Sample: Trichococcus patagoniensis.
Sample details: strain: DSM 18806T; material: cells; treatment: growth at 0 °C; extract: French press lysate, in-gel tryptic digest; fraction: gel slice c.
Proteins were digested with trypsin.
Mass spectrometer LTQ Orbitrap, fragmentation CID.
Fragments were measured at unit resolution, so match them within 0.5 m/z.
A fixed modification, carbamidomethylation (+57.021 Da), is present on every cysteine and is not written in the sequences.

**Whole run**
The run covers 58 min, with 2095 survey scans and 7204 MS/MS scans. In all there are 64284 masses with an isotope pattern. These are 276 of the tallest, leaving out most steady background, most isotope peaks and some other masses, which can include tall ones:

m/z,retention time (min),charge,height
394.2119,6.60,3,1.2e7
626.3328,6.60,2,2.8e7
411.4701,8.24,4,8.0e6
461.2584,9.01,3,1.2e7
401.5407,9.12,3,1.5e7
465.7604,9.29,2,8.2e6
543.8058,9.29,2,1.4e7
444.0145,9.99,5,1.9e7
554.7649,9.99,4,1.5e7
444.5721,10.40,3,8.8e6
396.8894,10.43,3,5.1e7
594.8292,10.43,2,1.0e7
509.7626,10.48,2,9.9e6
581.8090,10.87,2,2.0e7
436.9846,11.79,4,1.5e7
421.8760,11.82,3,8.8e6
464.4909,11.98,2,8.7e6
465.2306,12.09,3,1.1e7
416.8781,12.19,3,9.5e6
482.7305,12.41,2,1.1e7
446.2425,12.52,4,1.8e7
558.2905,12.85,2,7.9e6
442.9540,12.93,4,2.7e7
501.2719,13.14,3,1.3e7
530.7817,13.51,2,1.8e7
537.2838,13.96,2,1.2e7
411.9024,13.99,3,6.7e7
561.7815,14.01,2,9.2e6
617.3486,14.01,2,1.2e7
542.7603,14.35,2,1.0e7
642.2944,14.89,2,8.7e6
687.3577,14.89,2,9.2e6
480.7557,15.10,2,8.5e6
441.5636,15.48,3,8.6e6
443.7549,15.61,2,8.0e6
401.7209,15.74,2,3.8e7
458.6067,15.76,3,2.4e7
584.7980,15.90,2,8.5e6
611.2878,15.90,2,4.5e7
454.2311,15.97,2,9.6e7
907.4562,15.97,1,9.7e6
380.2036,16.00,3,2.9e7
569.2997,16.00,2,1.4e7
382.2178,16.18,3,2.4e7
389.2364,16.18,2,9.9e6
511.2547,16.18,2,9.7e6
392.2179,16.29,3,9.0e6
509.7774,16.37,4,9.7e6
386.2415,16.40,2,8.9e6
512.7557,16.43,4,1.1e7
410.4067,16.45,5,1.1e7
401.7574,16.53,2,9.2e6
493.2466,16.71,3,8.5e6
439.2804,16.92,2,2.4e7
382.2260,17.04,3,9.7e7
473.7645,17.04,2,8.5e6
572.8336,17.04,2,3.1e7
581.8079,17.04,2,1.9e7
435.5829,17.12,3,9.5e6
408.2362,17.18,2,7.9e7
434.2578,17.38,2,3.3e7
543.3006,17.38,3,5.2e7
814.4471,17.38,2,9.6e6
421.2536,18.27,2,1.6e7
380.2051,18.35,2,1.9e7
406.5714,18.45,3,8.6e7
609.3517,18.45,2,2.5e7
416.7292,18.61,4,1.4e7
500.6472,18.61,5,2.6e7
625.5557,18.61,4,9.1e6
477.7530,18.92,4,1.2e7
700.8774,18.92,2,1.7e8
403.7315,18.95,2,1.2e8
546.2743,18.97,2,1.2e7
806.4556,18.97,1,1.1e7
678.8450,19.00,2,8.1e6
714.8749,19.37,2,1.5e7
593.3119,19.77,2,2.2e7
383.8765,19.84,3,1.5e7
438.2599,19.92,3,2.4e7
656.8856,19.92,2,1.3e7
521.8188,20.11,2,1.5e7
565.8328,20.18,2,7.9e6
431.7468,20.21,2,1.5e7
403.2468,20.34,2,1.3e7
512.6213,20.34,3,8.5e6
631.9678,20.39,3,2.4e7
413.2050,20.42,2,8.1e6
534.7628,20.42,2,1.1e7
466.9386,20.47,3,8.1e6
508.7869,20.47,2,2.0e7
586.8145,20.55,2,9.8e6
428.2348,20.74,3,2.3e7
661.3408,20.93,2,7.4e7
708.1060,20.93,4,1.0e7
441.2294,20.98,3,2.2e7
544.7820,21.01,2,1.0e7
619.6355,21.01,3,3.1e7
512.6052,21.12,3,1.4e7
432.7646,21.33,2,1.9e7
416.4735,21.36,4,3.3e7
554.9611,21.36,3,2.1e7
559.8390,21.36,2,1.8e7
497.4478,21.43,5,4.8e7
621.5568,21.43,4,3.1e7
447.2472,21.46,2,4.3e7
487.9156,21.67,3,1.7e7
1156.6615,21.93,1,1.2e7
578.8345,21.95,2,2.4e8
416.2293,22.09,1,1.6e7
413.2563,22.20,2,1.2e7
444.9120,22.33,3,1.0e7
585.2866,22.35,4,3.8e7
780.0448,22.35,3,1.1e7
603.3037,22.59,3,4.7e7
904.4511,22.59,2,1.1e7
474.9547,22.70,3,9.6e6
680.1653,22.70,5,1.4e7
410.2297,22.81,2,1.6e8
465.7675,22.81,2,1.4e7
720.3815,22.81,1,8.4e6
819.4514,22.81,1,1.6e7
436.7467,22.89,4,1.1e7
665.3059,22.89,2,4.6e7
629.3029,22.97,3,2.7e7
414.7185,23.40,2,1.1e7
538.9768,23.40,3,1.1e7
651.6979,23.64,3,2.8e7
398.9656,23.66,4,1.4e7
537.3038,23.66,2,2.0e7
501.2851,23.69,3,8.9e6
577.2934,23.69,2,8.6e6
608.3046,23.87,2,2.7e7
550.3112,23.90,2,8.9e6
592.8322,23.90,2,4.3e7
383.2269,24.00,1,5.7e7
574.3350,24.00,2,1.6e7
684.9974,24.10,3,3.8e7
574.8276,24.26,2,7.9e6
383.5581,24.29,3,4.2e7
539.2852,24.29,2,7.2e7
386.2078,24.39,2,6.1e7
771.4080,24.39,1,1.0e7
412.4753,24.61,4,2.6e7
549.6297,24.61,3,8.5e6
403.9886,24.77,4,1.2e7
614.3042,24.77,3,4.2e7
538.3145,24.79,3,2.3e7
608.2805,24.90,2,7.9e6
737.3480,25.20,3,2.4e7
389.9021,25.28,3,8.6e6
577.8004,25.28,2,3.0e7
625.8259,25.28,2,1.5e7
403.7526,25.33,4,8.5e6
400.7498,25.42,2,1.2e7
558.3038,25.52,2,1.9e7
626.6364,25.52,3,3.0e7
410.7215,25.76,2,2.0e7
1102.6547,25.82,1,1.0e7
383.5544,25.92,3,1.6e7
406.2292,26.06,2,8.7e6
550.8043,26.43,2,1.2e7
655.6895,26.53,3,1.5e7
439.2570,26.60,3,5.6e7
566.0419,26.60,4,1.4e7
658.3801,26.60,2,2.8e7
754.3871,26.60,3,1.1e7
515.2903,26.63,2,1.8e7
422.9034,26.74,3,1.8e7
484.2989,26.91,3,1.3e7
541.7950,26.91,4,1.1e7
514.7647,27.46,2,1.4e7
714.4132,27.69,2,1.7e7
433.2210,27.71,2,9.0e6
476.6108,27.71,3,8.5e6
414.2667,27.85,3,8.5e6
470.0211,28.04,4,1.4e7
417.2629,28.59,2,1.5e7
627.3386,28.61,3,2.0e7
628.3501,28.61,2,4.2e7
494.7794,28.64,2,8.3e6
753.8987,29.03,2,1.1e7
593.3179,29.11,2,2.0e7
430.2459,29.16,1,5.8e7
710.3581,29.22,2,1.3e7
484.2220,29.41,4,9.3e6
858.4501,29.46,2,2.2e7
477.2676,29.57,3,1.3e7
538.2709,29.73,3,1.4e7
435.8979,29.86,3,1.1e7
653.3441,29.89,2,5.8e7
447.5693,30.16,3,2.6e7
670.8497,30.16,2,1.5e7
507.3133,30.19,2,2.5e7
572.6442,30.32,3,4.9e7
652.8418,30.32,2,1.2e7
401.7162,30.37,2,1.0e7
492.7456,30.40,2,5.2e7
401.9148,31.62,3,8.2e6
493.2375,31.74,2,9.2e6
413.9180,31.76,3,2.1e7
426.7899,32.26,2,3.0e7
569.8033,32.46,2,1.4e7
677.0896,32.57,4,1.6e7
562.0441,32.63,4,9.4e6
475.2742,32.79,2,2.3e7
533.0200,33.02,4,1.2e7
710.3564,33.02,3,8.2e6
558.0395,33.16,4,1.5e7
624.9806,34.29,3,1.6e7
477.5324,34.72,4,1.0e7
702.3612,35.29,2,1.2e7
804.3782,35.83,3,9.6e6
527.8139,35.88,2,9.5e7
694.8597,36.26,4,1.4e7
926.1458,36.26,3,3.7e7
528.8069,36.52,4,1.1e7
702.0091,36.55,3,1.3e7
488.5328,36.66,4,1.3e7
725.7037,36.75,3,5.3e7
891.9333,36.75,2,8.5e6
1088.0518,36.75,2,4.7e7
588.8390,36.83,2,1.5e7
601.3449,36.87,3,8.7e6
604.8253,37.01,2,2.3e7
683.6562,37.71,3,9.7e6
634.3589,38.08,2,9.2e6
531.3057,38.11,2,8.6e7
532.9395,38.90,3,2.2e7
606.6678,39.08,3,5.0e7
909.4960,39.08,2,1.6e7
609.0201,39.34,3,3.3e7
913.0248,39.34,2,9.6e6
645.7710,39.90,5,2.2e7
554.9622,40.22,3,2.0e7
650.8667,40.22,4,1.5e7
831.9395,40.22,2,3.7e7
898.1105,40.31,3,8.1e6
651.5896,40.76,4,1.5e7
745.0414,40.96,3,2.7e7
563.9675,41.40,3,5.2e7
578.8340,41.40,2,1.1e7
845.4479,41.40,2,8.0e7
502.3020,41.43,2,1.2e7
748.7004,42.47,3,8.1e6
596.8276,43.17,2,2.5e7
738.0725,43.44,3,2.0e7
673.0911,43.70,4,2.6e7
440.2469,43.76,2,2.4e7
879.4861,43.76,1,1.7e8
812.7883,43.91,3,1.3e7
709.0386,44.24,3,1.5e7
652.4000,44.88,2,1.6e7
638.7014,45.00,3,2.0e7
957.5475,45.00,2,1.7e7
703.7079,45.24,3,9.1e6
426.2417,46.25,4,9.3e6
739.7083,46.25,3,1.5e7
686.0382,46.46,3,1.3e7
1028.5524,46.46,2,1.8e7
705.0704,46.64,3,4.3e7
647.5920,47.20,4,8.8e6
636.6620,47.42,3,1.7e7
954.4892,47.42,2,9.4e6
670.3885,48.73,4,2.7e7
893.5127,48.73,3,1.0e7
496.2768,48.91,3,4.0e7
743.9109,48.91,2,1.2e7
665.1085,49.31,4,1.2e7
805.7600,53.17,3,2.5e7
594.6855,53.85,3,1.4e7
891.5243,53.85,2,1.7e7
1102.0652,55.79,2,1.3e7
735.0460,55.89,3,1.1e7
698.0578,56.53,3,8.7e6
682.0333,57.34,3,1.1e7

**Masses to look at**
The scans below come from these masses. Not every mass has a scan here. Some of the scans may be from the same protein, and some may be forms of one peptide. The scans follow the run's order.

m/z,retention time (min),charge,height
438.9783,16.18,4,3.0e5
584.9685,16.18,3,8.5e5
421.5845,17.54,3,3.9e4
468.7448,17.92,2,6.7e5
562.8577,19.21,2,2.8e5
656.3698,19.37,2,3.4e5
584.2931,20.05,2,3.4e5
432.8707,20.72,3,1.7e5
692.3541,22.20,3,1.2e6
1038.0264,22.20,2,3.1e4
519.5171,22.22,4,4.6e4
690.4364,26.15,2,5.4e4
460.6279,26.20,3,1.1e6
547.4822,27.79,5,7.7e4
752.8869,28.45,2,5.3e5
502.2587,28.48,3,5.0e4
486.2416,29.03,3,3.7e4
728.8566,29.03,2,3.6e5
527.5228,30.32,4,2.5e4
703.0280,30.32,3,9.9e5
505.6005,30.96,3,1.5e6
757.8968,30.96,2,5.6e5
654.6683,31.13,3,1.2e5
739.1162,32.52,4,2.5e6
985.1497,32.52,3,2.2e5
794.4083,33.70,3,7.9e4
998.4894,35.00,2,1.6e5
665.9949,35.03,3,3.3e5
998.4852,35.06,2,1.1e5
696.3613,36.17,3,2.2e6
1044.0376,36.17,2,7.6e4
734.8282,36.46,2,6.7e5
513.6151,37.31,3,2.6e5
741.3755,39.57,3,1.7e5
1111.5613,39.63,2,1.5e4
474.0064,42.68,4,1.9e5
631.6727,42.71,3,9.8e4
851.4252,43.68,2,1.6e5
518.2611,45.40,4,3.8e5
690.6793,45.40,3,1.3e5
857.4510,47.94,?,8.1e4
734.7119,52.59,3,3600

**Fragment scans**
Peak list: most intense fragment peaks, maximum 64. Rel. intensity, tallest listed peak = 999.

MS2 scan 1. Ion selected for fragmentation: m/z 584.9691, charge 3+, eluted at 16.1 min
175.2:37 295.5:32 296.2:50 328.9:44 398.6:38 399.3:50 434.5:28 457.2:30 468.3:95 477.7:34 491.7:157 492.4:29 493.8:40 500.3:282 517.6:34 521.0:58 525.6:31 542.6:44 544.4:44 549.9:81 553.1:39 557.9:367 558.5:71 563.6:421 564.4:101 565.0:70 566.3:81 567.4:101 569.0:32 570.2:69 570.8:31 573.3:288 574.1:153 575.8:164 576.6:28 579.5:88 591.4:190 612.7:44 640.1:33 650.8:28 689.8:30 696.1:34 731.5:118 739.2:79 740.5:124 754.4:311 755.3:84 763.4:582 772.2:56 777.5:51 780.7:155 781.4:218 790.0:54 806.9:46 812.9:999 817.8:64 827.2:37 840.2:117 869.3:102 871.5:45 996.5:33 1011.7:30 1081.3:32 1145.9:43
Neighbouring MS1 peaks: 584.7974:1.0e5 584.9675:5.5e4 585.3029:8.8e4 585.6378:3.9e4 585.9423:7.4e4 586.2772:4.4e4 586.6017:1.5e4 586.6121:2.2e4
Peptide matches:
  KVM(+15.99)RPGQADYPGYVR - 99%
Assigned peaks: y(1)+ at 175.2 | b(9)-NH3++ or b(9)-H2O++ at 491.7 | b(9)++ at 500.3 | y(10)++ at 563.6 | y(5)+ at 591.4 | y(12)++ at 689.8 | b(13)-H2O++ at 731.5 | b(13)++ at 740.5 | y(6)+ at 754.4 | y(6)+ M+1 at 755.3 | y(13)++ at 763.4 | b(14)-H2O++ at 780.7 | b(14)++ at 790.0 | y(14)++ at 812.9 | y(7)+ at 869.3

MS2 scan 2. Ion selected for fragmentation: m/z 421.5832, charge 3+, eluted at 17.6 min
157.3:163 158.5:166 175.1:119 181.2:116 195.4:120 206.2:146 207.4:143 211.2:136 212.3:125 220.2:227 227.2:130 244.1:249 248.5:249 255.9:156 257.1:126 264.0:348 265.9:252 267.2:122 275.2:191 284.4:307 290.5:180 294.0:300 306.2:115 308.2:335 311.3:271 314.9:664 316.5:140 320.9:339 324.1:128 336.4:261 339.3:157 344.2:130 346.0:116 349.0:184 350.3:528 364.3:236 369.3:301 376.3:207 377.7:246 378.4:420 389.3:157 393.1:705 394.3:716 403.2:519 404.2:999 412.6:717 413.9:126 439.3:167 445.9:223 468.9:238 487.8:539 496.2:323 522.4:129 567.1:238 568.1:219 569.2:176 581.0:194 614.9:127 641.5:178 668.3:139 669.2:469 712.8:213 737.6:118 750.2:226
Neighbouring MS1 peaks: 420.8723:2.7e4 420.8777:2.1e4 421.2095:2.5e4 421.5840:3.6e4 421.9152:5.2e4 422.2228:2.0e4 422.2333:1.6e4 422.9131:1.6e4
Peptide matches: unassigned

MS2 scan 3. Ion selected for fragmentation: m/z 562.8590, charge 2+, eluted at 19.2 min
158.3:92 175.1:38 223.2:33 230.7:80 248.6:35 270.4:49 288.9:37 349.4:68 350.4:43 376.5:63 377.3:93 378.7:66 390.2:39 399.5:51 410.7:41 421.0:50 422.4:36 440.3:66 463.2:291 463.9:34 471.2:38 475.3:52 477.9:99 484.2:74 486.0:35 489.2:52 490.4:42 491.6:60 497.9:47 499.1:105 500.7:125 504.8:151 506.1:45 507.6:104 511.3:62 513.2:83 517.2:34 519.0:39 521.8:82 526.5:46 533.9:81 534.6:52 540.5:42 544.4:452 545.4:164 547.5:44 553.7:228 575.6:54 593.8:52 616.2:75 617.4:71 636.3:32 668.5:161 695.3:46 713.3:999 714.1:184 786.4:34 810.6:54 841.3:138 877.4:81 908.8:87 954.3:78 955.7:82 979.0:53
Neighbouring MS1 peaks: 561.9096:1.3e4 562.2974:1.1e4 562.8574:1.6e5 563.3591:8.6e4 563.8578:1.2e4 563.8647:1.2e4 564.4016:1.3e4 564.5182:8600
Peptide matches:
  VAIKPPASITK - 99%
Assigned peaks: y(9)++ at 477.9 | y(10)++ at 513.2 | prec-H2O++ at 553.7 | y(6)+ at 616.2 | y(7)-H2O+ at 695.3 | y(7)+ at 713.3 | y(7)+ M+1 at 714.1 | y(8)+ at 841.3 | b(9)+ at 877.4

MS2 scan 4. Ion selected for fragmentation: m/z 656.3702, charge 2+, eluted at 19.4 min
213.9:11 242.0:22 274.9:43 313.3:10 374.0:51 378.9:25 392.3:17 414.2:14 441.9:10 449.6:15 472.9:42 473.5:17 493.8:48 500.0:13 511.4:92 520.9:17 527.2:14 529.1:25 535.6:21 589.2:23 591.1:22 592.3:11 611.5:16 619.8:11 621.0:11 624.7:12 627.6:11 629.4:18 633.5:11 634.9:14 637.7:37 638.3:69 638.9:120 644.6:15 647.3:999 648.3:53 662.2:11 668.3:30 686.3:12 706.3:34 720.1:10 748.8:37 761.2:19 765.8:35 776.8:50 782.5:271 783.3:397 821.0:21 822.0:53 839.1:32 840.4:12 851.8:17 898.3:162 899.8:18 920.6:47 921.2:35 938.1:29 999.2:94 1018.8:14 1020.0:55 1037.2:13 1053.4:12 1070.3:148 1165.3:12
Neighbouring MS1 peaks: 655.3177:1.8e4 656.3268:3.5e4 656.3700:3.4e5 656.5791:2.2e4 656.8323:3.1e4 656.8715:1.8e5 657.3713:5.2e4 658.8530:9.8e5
Peptide matches:
  QLATDPNVVVQK - 99%
Assigned peaks: b(2)+ at 242.0 | y(2)+ at 274.9 | y(3)+ at 374.0 | b(5)+ at 529.1 | y(10)++ at 535.6 | prec-H2O++ at 647.3 | y(7)+ at 783.3 | b(8)+ at 839.1 | y(8)+ at 898.3 | b(9)-NH3+ at 921.2 | y(9)+ at 999.2 | y(10)+ at 1070.3

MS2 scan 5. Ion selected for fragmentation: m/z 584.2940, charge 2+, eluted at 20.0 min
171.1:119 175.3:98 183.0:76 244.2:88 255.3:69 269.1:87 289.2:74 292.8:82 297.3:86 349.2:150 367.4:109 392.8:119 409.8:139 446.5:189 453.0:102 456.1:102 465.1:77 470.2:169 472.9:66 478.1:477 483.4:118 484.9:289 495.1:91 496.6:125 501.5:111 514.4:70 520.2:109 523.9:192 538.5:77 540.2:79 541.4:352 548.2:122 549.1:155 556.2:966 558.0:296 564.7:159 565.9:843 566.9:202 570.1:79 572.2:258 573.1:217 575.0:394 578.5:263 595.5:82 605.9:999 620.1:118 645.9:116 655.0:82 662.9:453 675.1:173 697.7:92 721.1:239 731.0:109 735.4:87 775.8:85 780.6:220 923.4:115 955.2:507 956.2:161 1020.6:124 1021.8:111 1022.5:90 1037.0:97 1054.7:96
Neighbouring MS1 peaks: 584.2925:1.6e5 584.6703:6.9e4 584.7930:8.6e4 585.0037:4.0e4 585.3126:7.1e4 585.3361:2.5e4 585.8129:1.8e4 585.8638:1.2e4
Peptide matches:
  LVSM(+15.99)TDMLNK - 98%
Assigned peaks: y(8)++ at 478.1 | b(5)+ at 548.2 | prec-H2O++ at 575.0 | y(5)+ at 620.1 | b(6)+ at 662.9 | y(6)+ at 721.1 | y(8)+ at 955.2 | y(8)+ M+1 at 956.2

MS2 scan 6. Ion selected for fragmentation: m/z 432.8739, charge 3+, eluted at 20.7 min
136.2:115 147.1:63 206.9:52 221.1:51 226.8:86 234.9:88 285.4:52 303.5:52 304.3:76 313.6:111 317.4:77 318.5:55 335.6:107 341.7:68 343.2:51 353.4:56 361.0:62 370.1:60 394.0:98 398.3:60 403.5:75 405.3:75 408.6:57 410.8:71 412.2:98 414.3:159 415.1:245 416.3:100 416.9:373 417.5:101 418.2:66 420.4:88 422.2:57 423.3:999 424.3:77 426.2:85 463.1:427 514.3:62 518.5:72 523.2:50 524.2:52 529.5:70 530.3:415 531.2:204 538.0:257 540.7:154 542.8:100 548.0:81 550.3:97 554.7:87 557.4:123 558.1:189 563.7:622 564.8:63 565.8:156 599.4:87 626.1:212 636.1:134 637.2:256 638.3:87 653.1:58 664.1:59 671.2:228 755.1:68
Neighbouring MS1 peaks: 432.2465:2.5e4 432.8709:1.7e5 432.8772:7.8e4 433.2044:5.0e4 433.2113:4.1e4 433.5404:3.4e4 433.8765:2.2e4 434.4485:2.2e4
Peptide matches:
  GLDSGQLYCQR - 99%
Assigned peaks: imm Y at 136.2 | y(4)++ at 313.6 | y(5)++ at 370.1 | b(8)++ at 417.5 | y(3)+ at 463.1 | b(6)+ at 558.1 | y(9)++ at 563.7 | y(4)+ at 626.1 | b(7)+ at 671.2

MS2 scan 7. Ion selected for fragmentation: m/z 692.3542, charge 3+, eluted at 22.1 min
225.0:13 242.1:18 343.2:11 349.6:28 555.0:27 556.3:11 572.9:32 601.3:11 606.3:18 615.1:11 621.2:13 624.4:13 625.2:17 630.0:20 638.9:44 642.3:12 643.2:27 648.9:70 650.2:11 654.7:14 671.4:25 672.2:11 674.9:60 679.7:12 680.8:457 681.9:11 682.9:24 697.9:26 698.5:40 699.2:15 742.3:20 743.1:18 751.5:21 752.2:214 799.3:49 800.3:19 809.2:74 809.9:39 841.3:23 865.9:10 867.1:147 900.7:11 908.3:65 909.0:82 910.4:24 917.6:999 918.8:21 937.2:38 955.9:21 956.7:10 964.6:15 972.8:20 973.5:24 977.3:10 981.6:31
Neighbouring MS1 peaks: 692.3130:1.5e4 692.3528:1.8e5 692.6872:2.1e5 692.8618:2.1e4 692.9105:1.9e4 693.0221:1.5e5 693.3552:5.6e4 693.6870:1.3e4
Peptide matches:
  IQTDDPTERGYTPAAALQK - 99%
Assigned peaks: y(7)++ at 349.6 | b(5)-H2O+ at 555.0 | b(11)++ at 638.9 | b(12)-NH3++ or b(12)-H2O++ at 680.8 | y(14)++ at 752.2 | y(8)+ at 799.3 | y(8)+ M+1 at 800.3 | y(16)++ at 867.1 | y(17)++ at 917.6 | b(18)-H2O++ at 955.9 | y(18)++ at 981.6

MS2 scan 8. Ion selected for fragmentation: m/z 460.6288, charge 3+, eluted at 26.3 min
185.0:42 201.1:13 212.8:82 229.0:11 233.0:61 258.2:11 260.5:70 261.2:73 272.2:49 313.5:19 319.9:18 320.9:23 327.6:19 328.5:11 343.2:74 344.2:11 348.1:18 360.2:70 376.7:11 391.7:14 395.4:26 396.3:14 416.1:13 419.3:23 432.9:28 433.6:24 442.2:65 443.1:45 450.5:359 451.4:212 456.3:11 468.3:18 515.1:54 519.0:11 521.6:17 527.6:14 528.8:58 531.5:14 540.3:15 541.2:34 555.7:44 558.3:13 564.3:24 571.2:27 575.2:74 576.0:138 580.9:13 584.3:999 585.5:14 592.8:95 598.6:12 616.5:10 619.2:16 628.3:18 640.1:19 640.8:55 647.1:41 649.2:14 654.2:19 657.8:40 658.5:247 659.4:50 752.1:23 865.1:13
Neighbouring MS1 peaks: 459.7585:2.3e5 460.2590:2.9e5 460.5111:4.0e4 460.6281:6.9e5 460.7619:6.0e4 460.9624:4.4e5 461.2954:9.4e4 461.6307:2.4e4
Peptide matches:
  VIGPGKEAIVAVVK - 90%
Assigned peaks: b(5)++ at 212.8 | y(12)++ at 584.3

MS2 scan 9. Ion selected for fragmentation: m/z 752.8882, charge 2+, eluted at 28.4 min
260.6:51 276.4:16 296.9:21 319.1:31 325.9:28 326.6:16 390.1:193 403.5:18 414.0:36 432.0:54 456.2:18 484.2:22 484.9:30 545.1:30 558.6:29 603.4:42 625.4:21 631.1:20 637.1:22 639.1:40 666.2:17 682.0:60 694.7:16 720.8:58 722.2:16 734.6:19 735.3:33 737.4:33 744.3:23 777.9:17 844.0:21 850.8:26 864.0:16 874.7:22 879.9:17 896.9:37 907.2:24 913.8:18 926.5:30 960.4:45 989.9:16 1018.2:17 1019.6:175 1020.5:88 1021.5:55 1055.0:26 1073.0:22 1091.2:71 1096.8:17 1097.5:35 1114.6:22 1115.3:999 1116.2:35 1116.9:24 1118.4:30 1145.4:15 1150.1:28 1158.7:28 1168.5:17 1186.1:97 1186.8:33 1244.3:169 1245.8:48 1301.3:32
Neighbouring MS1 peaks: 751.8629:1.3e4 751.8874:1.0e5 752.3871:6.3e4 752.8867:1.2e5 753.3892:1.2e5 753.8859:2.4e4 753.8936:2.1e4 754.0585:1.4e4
Peptide matches:
  M(+15.99)IEPSSGEILIDGK - 99%
Assigned peaks: y(3)+ at 319.1 | b(3)+ at 390.1 | y(4)+ at 432.0 | y(5)+ at 545.1 | b(9)+ at 960.4 | y(11)-H2O+ at 1097.5 | y(11)+ at 1115.3 | y(11)+ M+1 at 1116.2 | y(12)+ at 1244.3 | b(12)+ at 1301.3

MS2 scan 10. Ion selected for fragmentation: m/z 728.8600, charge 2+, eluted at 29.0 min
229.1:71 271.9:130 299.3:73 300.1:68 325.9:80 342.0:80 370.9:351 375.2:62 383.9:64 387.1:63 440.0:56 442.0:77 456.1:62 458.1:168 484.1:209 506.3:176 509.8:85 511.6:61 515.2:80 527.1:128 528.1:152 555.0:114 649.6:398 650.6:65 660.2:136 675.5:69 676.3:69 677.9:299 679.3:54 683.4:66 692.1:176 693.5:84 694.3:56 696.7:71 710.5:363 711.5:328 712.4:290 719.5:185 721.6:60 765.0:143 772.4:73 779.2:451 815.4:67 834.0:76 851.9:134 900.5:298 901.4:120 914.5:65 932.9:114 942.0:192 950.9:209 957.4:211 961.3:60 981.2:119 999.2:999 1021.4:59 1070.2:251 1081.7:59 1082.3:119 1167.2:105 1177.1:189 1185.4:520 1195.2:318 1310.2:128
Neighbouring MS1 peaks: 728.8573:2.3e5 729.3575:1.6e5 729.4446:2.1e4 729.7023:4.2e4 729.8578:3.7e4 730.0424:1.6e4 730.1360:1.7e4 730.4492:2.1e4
Peptide matches:
  SAIDAGYSSVMIDK - 99%
Assigned peaks: b(3)+ at 271.9 | b(4)+ at 387.1 | b(5)-H2O+ at 440.0 | b(5)+ at 458.1 | b(6)+ at 515.2 | y(12)++ at 649.6 | b(7)+ at 677.9 | y(6)+ at 692.1 | prec-H2O++ at 719.5 | b(8)+ at 765.0 | y(7)+ at 779.2 | b(9)-H2O+ at 834.0 | b(9)+ at 851.9 | y(8)+ at 942.0 | y(9)-H2O+ at 981.2 | y(9)+ at 999.2 | y(10)+ at 1070.2 | b(11)+ at 1082.3 | y(11)-H2O+ or a(12)+ at 1167.2 | y(11)+ at 1185.4 | b(12)+ at 1195.2 | b(13)+ at 1310.2

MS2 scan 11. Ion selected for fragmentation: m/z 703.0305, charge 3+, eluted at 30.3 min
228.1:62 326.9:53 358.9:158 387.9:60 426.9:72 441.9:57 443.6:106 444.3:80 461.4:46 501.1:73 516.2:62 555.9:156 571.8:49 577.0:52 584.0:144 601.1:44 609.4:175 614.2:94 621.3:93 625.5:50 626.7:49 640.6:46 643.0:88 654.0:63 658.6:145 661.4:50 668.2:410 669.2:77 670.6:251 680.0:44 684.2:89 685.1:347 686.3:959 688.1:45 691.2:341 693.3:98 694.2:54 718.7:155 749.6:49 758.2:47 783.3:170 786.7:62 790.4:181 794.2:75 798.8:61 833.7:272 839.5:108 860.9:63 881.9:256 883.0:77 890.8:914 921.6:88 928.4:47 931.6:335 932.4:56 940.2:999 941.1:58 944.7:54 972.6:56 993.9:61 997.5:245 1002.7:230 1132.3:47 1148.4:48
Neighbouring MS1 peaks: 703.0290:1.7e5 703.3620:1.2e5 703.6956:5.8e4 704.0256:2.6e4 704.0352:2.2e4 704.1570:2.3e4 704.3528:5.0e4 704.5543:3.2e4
Peptide matches:
  INVNTECQQVFTAAVREK - 99%
Assigned peaks: b(2)+ at 228.1 | y(7)++ at 387.9 | y(8)++ at 461.4 | b(11)-H2O++ at 658.6 | y(12)++ at 718.7 | y(13)++ at 783.3 | y(14)++ at 833.7 | y(15)-H2O++ at 881.9 | y(15)++ at 890.8 | y(8)+ at 921.6 | y(16)-H2O++ or a(8)+ at 931.6 | y(16)++ at 940.2 | y(17)++ at 997.5

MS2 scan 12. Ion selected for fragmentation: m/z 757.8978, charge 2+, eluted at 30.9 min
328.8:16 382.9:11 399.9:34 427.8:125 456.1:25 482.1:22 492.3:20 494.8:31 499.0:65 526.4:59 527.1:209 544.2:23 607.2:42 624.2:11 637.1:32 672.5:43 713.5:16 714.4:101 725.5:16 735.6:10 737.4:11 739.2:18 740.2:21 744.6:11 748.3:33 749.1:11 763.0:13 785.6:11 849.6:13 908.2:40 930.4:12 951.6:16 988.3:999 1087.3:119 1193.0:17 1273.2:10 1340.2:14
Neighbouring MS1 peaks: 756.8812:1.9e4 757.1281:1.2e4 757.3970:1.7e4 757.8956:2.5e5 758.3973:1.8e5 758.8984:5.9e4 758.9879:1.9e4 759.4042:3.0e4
Peptide matches:
  VAAWVPQGVDAVM(+15.99)R - 99%
Assigned peaks: a(4)+ at 399.9 | b(4)+ at 427.8 | y(9)++ at 494.8 | a(5)+ at 499.0 | b(5)+ at 527.1 | y(10)++ at 544.2 | y(5)+ at 607.2 | y(11)++ at 637.1 | y(12)++ at 672.5 | b(9)+ at 908.2 | y(9)+ at 988.3 | y(10)+ at 1087.3

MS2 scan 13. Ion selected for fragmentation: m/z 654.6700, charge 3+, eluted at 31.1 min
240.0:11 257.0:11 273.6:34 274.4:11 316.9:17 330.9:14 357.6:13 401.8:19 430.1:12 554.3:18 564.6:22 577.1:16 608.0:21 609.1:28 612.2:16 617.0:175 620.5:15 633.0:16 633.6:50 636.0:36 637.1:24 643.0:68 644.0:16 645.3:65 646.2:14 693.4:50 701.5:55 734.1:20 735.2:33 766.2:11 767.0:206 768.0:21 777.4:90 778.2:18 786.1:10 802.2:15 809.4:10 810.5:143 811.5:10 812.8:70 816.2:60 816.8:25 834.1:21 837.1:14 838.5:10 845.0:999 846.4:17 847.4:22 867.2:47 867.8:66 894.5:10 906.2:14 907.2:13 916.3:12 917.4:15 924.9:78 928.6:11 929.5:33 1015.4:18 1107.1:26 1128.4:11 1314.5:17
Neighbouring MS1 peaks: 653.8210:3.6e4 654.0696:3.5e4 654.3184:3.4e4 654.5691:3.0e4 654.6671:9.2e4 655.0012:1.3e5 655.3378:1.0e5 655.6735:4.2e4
Peptide matches:
  LCGVM(+15.99)AGELGEDINLAKR - 99%
Assigned peaks: y(17)+++ at 617.0 | y(13)++ at 693.4 | y(14)++ at 767.0 | y(15)++ at 816.8 | y(16)++ at 845.0 | y(17)++ at 924.9 | b(9)-H2O+ at 929.5

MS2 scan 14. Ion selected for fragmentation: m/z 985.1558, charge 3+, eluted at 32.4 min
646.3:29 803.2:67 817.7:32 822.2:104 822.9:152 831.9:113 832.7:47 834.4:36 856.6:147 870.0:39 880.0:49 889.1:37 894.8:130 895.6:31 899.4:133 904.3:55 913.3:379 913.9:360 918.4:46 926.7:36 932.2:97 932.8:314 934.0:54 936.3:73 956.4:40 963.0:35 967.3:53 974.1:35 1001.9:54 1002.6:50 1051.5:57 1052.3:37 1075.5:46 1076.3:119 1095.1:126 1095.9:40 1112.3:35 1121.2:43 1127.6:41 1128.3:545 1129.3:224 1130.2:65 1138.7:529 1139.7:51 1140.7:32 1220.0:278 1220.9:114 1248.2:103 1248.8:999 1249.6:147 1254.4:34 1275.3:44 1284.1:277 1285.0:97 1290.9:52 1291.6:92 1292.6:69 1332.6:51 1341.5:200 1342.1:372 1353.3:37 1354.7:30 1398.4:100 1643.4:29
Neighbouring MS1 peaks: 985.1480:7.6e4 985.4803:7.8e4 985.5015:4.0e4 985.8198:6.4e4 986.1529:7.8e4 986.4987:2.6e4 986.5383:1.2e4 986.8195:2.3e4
Peptide matches:
  SAIDAGYSSVMIDKSHYPIDENIAQTK - 99%
Assigned peaks: y(14)++ at 822.2 | b(16)++ at 831.9 | b(9)-H2O+ at 834.4 | y(23)+++ at 856.6 | y(15)++ at 880.0 | y(24)+++ at 894.8 | b(17)++ at 913.3 | y(8)+ at 918.4 | y(25)+++ at 932.8 | y(18)++ at 1051.5 | b(20)++ at 1076.3 | y(19)++ at 1095.1 | y(10)+ at 1128.3 | y(10)+ M+1 at 1129.3 | y(20)++ at 1138.7 | y(21)++ at 1220.0 | y(22)++ at 1248.8 | b(23)++ at 1254.4 | y(23)++ at 1284.1 | y(11)+ at 1291.6 | y(24)++ at 1341.5 | y(25)++ at 1398.4

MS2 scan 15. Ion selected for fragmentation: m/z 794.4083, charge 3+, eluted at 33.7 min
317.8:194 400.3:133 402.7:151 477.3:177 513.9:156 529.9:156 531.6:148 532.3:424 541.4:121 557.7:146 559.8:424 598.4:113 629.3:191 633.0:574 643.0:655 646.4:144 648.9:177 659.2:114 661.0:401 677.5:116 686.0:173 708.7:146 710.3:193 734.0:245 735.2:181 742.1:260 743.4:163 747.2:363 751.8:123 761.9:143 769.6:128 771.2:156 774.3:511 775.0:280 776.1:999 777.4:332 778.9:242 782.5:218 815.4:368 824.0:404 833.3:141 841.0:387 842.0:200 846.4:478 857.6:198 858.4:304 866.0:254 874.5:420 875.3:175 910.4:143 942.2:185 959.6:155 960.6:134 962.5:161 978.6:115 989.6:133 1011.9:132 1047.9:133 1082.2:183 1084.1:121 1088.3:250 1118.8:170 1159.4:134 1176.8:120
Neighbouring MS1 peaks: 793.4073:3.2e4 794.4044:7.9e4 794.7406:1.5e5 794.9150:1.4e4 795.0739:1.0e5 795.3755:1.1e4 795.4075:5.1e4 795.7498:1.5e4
Peptide matches:
  SVAKIQDDSFLNTEVTPEM(+15.99)LK - 90%
Assigned peaks: y(9)++ at 532.3 | y(5)+ at 633.0 | y(18)+++ at 708.7 | b(13)++ or y(12)-H2O++ at 710.3 | y(6)+ at 734.0 | b(7)+ at 742.1 | b(14)++ at 775.0 | b(15)++ at 824.0 | y(7)+ at 833.3 | b(16)++ at 874.5 | y(16)++ at 942.2

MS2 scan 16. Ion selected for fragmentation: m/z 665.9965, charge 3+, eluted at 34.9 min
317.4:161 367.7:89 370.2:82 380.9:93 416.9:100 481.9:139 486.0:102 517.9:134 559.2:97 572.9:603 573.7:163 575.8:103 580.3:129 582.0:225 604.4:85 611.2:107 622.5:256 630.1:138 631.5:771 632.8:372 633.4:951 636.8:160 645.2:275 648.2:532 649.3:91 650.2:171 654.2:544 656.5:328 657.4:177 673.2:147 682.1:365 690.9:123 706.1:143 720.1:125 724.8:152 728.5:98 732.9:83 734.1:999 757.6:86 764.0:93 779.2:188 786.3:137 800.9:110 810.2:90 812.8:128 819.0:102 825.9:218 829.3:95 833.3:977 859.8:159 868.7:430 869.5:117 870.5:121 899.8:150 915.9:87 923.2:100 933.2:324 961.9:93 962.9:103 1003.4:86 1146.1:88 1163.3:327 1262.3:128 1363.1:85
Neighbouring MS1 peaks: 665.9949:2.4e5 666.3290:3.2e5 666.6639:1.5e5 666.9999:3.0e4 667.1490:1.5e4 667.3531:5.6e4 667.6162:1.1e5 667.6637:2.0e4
Relative to scan 15, this peptide measures about 385.24 Da lighter. Recurring here: scan 15's y(6)+ and y(7)+. Shifted by that mass, divided by the ion's charge: scan 15's b(15)++ to 631.5 (b(11)++ here), b(16)++ to 682.1 (b(12)++ here).
Peptide matches:
  IQDDSFLNTEVTPEM(+15.99)LK - 99%
Assigned peaks: y(6)++ at 367.7 | y(10)-H2O++ at 580.3 | b(11)++ at 631.5 | y(11)-H2O++ at 636.8 | b(12)-H2O++ at 673.2 | b(12)++ at 682.1 | b(6)+ at 706.1 | y(6)+ at 734.1 | b(14)-H2O++ at 786.3 | y(7)+ at 833.3 | b(15)-H2O++ at 859.8 | b(15)++ at 868.7 | b(8)+ at 933.2 | b(10)+ at 1163.3 | b(11)+ at 1262.3

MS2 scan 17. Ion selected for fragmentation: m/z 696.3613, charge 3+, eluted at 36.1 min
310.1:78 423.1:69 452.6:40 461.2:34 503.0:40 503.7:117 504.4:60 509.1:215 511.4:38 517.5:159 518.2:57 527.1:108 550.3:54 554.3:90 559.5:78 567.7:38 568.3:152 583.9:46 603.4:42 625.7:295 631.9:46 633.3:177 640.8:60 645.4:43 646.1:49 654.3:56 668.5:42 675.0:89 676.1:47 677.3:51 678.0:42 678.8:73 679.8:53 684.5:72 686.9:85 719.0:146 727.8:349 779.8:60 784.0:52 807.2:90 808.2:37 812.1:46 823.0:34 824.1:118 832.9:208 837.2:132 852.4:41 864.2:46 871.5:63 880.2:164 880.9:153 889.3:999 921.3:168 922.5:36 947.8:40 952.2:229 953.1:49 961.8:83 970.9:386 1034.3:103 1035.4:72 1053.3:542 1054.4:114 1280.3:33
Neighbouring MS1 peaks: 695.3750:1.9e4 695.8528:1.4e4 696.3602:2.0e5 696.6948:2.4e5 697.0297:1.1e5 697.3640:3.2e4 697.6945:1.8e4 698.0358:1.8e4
Peptide matches:
  TNHNGGILGGITDGM(+15.99)PIIYK - 99%
Assigned peaks: y(2)+ at 310.1 | y(3)+ at 423.1 | b(10)++ at 461.2 | b(11)-NH3++ or b(11)-H2O++ at 509.1 | b(11)++ at 517.5 | y(9)++ at 527.1 | b(12)++ at 568.3 | b(13)++ at 625.7 | y(5)+ at 633.3 | y(12)++ at 640.8 | b(14)++ at 654.3 | b(15)-H2O++ or b(15)-NH3++ at 719.0 | b(15)++ at 727.8 | b(8)+ at 807.2 | b(8)+ M+1 at 808.2 | b(17)-H2O++ or b(17)-NH3++ at 824.1 | b(17)++ at 832.9 | y(7)+ at 837.2 | b(9)+ at 864.2 | b(18)-H2O++ at 880.2 | b(18)++ at 889.3 | b(10)+ at 921.3 | b(10)+ M+1 at 922.5 | y(8)+ at 952.2 | y(8)+ M+1 at 953.1 | b(19)-H2O++ at 961.8 | b(19)++ at 970.9 | b(11)+ at 1034.3 | y(9)+ at 1053.3 | y(9)+ M+1 at 1054.4 | y(12)+ at 1280.3

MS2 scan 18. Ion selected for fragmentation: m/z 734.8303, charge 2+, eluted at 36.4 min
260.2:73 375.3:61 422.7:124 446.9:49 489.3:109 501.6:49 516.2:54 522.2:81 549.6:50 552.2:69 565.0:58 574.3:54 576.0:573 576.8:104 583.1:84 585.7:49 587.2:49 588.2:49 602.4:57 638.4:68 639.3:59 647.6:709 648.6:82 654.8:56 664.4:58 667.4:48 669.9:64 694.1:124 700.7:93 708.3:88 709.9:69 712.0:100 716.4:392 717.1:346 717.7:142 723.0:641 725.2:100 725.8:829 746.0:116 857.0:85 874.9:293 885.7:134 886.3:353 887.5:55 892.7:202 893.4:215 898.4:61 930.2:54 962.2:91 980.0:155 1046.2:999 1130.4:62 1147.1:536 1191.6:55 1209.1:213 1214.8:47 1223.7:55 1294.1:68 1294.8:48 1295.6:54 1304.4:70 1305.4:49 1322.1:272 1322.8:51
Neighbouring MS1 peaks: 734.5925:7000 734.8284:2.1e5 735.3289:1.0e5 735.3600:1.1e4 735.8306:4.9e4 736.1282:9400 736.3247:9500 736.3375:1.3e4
Peptide matches:
  SSFTCYFSNDLK - 99%
Assigned peaks: y(2)+ at 260.2 | b(4)+ at 422.7 | b(5)-H2O+ at 565.0 | y(9)++ at 574.3 | y(5)+ at 576.0 | b(5)+ at 583.1 | y(10)++ at 647.6 | y(6)+ at 723.0 | prec-H2O++ at 725.8 | b(6)+ at 746.0 | b(7)-H2O+ at 874.9 | y(7)+ at 886.3 | y(7)+ M+1 at 887.5 | b(8)-H2O+ at 962.2 | b(8)+ at 980.0 | y(8)+ at 1046.2 | y(9)+ at 1147.1 | b(10)+ at 1209.1 | b(11)-H2O+ at 1304.4 | b(11)-H2O+ M+1 at 1305.4 | b(11)+ at 1322.1

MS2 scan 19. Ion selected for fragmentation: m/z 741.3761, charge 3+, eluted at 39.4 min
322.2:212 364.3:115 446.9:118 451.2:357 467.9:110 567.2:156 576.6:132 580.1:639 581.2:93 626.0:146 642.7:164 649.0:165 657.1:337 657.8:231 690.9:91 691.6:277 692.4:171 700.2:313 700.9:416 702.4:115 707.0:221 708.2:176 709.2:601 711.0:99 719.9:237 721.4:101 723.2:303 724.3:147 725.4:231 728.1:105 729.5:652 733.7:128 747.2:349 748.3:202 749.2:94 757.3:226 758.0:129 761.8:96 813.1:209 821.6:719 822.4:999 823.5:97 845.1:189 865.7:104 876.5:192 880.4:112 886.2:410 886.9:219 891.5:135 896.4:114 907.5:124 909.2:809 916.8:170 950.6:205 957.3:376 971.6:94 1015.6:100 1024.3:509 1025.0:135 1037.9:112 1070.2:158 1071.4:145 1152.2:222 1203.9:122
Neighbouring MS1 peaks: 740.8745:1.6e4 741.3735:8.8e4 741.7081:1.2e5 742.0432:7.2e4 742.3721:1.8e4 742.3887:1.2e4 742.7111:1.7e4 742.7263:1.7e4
Peptide matches:
  GFATKELPLLNESLEEEM(+15.99)R - 99%
Assigned peaks: y(2)+ at 322.2 | y(3)+ at 451.2 | y(9)++ at 576.6 | y(4)+ at 580.1 | y(4)+ M+1 at 581.2 | b(12)++ at 657.1 | b(13)++ at 700.9 | y(5)+ at 709.2 | b(7)+ at 747.2 | b(7)+ M+1 at 748.3 | b(14)++ at 757.3 | b(15)++ at 821.6 | y(6)+ at 822.4 | y(6)+ M+1 at 823.5 | b(16)++ at 886.2 | y(7)+ at 909.2 | b(9)+ at 957.3 | b(18)-H2O++ at 1015.6 | b(18)++ at 1024.3 | y(9)+ at 1152.2

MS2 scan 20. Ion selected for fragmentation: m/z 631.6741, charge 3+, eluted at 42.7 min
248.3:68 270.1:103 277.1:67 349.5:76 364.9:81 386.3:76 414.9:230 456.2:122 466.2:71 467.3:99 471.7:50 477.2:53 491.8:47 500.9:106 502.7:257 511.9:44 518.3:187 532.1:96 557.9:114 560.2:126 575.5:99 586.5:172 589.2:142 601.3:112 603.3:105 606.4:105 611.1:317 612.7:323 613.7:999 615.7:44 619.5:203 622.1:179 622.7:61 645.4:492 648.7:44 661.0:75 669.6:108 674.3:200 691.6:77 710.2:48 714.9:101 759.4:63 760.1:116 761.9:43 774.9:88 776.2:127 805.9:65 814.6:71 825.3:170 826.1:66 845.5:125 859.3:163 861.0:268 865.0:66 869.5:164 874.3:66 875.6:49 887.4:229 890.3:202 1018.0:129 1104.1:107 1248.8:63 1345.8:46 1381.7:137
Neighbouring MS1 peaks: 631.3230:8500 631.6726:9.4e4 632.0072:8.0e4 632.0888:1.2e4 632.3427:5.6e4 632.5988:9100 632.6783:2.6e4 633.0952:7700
Peptide matches:
  SRLVSMTDMLNKALEGK - 99%
Assigned peaks: b(4)+ at 456.2 | y(10)++ at 560.2 | y(11)-H2O++ at 601.3 | b(11)-H2O++ at 615.7 | y(6)+ at 645.4 | b(6)+ at 674.3 | y(7)+ at 759.4 | y(15)++ at 825.3 | b(15)++ at 845.5 | b(16)-H2O++ at 865.0 | b(8)+ at 890.3

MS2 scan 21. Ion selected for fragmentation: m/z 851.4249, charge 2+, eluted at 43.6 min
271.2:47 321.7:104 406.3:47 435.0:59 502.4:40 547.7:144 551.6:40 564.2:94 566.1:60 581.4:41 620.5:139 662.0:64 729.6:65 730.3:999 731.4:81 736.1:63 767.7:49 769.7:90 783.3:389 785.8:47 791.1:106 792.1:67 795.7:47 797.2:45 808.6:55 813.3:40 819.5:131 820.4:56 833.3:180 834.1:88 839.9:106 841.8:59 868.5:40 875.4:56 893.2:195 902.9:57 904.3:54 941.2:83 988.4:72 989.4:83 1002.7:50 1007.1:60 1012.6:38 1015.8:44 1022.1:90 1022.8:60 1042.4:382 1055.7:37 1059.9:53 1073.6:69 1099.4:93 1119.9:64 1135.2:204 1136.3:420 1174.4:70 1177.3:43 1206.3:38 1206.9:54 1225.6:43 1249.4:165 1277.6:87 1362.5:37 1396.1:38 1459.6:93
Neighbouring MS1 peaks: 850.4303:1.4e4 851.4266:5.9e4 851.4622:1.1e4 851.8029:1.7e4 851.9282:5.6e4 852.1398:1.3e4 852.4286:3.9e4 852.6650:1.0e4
Peptide matches:
  ELPLLNESLEEEMR - 99%
Assigned peaks: y(4)+ at 564.2 | b(5)+ at 566.1 | y(12)++ at 730.3 | y(7)+ at 893.2 | y(8)+ at 1022.1 | y(9)+ at 1136.3 | y(10)+ at 1249.4 | y(11)+ at 1362.5 | y(12)+ at 1459.6

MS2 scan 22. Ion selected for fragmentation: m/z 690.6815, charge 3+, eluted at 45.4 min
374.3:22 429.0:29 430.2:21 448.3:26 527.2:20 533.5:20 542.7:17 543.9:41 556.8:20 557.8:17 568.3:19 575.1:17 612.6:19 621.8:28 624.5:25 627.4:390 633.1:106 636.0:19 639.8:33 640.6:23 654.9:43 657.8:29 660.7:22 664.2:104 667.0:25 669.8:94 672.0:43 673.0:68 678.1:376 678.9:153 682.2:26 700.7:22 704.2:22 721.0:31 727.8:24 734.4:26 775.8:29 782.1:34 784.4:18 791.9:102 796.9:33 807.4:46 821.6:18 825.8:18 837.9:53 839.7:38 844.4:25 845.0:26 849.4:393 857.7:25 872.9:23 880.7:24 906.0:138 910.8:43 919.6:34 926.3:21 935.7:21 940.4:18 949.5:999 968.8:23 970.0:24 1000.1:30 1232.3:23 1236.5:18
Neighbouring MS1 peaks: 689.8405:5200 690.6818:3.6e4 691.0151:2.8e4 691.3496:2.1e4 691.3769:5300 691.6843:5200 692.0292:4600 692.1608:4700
Peptide matches:
  ATSIDDLLETIEEHRDGR - 99%
Assigned peaks: y(11)++ at 678.1 | y(12)++ at 734.4 | y(13)++ at 791.9 | y(14)++ at 849.4 | y(15)++ at 906.0 | y(16)++ at 949.5 | y(17)++ at 1000.1

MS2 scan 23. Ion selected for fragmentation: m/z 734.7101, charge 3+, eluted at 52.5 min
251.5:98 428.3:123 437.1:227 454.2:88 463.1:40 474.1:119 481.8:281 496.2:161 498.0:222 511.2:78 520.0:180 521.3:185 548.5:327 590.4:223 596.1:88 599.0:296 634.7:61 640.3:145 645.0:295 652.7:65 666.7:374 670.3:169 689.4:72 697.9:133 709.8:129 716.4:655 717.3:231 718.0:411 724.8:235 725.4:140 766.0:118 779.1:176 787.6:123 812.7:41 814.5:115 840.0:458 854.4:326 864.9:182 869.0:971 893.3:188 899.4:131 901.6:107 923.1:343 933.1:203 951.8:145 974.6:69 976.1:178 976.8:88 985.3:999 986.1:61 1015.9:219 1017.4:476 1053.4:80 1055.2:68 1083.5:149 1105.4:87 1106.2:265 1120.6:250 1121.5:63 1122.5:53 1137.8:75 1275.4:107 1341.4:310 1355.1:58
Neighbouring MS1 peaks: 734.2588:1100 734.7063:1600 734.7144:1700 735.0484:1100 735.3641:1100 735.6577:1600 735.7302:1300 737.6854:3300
Peptide matches: no reliable match

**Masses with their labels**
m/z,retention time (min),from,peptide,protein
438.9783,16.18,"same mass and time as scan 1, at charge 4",KVM(+15.99)RPGQADYPGYVR,aroC
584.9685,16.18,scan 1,KVM(+15.99)RPGQADYPGYVR,aroC
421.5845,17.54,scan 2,not assigned,-
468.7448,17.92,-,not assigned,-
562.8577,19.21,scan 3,VAIKPPASITK,aroC
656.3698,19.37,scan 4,QLATDPNVVVQK,Peptide/nickel transport system substrate-binding protein/oligopeptide transport system substrate-binding protein (A0A2T5IKX0)
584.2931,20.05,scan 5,LVSM(+15.99)TDMLNK,Fructose-bisphosphate aldolase (A0A2T5IF45)
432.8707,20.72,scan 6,GLDSGQLYCQR,Uncharacterized protein (A0A2T5IR23)
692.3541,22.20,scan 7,IQTDDPTERGYTPAAALQK,Uncharacterized protein (A0A2T5IR23)
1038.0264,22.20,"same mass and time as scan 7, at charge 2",IQTDDPTERGYTPAAALQK,Uncharacterized protein (A0A2T5IR23)
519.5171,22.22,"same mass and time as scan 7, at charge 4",IQTDDPTERGYTPAAALQK,Uncharacterized protein (A0A2T5IR23)
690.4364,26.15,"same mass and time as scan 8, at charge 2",VIGPGKEAIVAVVK,Fructose-bisphosphate aldolase (A0A2T5IF45)
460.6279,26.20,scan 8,VIGPGKEAIVAVVK,Fructose-bisphosphate aldolase (A0A2T5IF45)
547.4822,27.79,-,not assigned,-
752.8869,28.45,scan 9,M(+15.99)IEPSSGEILIDGK,Quaternary amine transport ATP-binding protein (A0A2T5IMD6)
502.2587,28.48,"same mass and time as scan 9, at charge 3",M(+15.99)IEPSSGEILIDGK,Quaternary amine transport ATP-binding protein (A0A2T5IMD6)
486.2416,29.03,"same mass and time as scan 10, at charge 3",SAIDAGYSSVMIDK,Fructose-bisphosphate aldolase (A0A2T5IF45)
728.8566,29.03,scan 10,SAIDAGYSSVMIDK,Fructose-bisphosphate aldolase (A0A2T5IF45)
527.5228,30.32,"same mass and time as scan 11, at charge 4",INVNTECQQVFTAAVREK,Fructose-bisphosphate aldolase (A0A2T5IF45)
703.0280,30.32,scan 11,INVNTECQQVFTAAVREK,Fructose-bisphosphate aldolase (A0A2T5IF45)
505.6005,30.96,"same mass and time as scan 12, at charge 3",VAAWVPQGVDAVM(+15.99)R,Uncharacterized protein (A0A2T5IR23)
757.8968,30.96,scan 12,VAAWVPQGVDAVM(+15.99)R,Uncharacterized protein (A0A2T5IR23)
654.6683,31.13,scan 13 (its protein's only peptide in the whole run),LCGVM(+15.99)AGELGEDINLAKR,rny (rests on one peptide)
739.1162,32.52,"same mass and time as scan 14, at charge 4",SAIDAGYSSVMIDKSHYPIDENIAQTK,Fructose-bisphosphate aldolase (A0A2T5IF45)
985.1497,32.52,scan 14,SAIDAGYSSVMIDKSHYPIDENIAQTK,Fructose-bisphosphate aldolase (A0A2T5IF45)
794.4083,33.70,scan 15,SVAKIQDDSFLNTEVTPEM(+15.99)LK,aroC
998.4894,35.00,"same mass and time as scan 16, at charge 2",IQDDSFLNTEVTPEM(+15.99)LK,aroC
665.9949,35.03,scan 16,IQDDSFLNTEVTPEM(+15.99)LK,aroC
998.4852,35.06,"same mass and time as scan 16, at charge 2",IQDDSFLNTEVTPEM(+15.99)LK,aroC
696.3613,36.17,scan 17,TNHNGGILGGITDGM(+15.99)PIIYK,aroC
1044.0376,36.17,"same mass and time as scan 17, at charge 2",TNHNGGILGGITDGM(+15.99)PIIYK,aroC
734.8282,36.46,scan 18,SSFTCYFSNDLK,Uncharacterized protein (A0A2T5IR23)
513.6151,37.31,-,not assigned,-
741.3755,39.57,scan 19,GFATKELPLLNESLEEEM(+15.99)R,aroC
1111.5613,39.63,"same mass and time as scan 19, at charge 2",GFATKELPLLNESLEEEM(+15.99)R,aroC
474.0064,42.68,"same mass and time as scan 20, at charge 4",SRLVSMTDMLNKALEGK,Fructose-bisphosphate aldolase (A0A2T5IF45)
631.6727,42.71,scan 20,SRLVSMTDMLNKALEGK,Fructose-bisphosphate aldolase (A0A2T5IF45)
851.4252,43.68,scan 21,ELPLLNESLEEEMR,aroC
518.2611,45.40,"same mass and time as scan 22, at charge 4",ATSIDDLLETIEEHRDGR,Uncharacterized protein (A0A2T5IR23)
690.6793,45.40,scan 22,ATSIDDLLETIEEHRDGR,Uncharacterized protein (A0A2T5IR23)
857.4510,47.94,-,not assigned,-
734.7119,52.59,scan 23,not assigned,-

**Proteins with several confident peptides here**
- Scans 1, 3, 15, 16, 17, 19 and 21: 7 peptides of Chorismate synthase (aroC, A0A2T5IN05). These scans cover residues 99-113, 158-197 and 281-311 of its 365 residues.
- Scans 5, 8, 10, 11, 14 and 20: 6 peptides of Fructose-bisphosphate aldolase (C8U37_11733, A0A2T5IF45). These scans cover residues 2-18, 96-122, 230-247 and 260-273 of its 285 residues.
- Scans 6, 7, 12, 18 and 22: 5 peptides of Uncharacterized protein (C8U37_10199, A0A2T5IR23). These scans cover residues 19-48, 153-170, 283-294 and 358-371 of its 375 residues.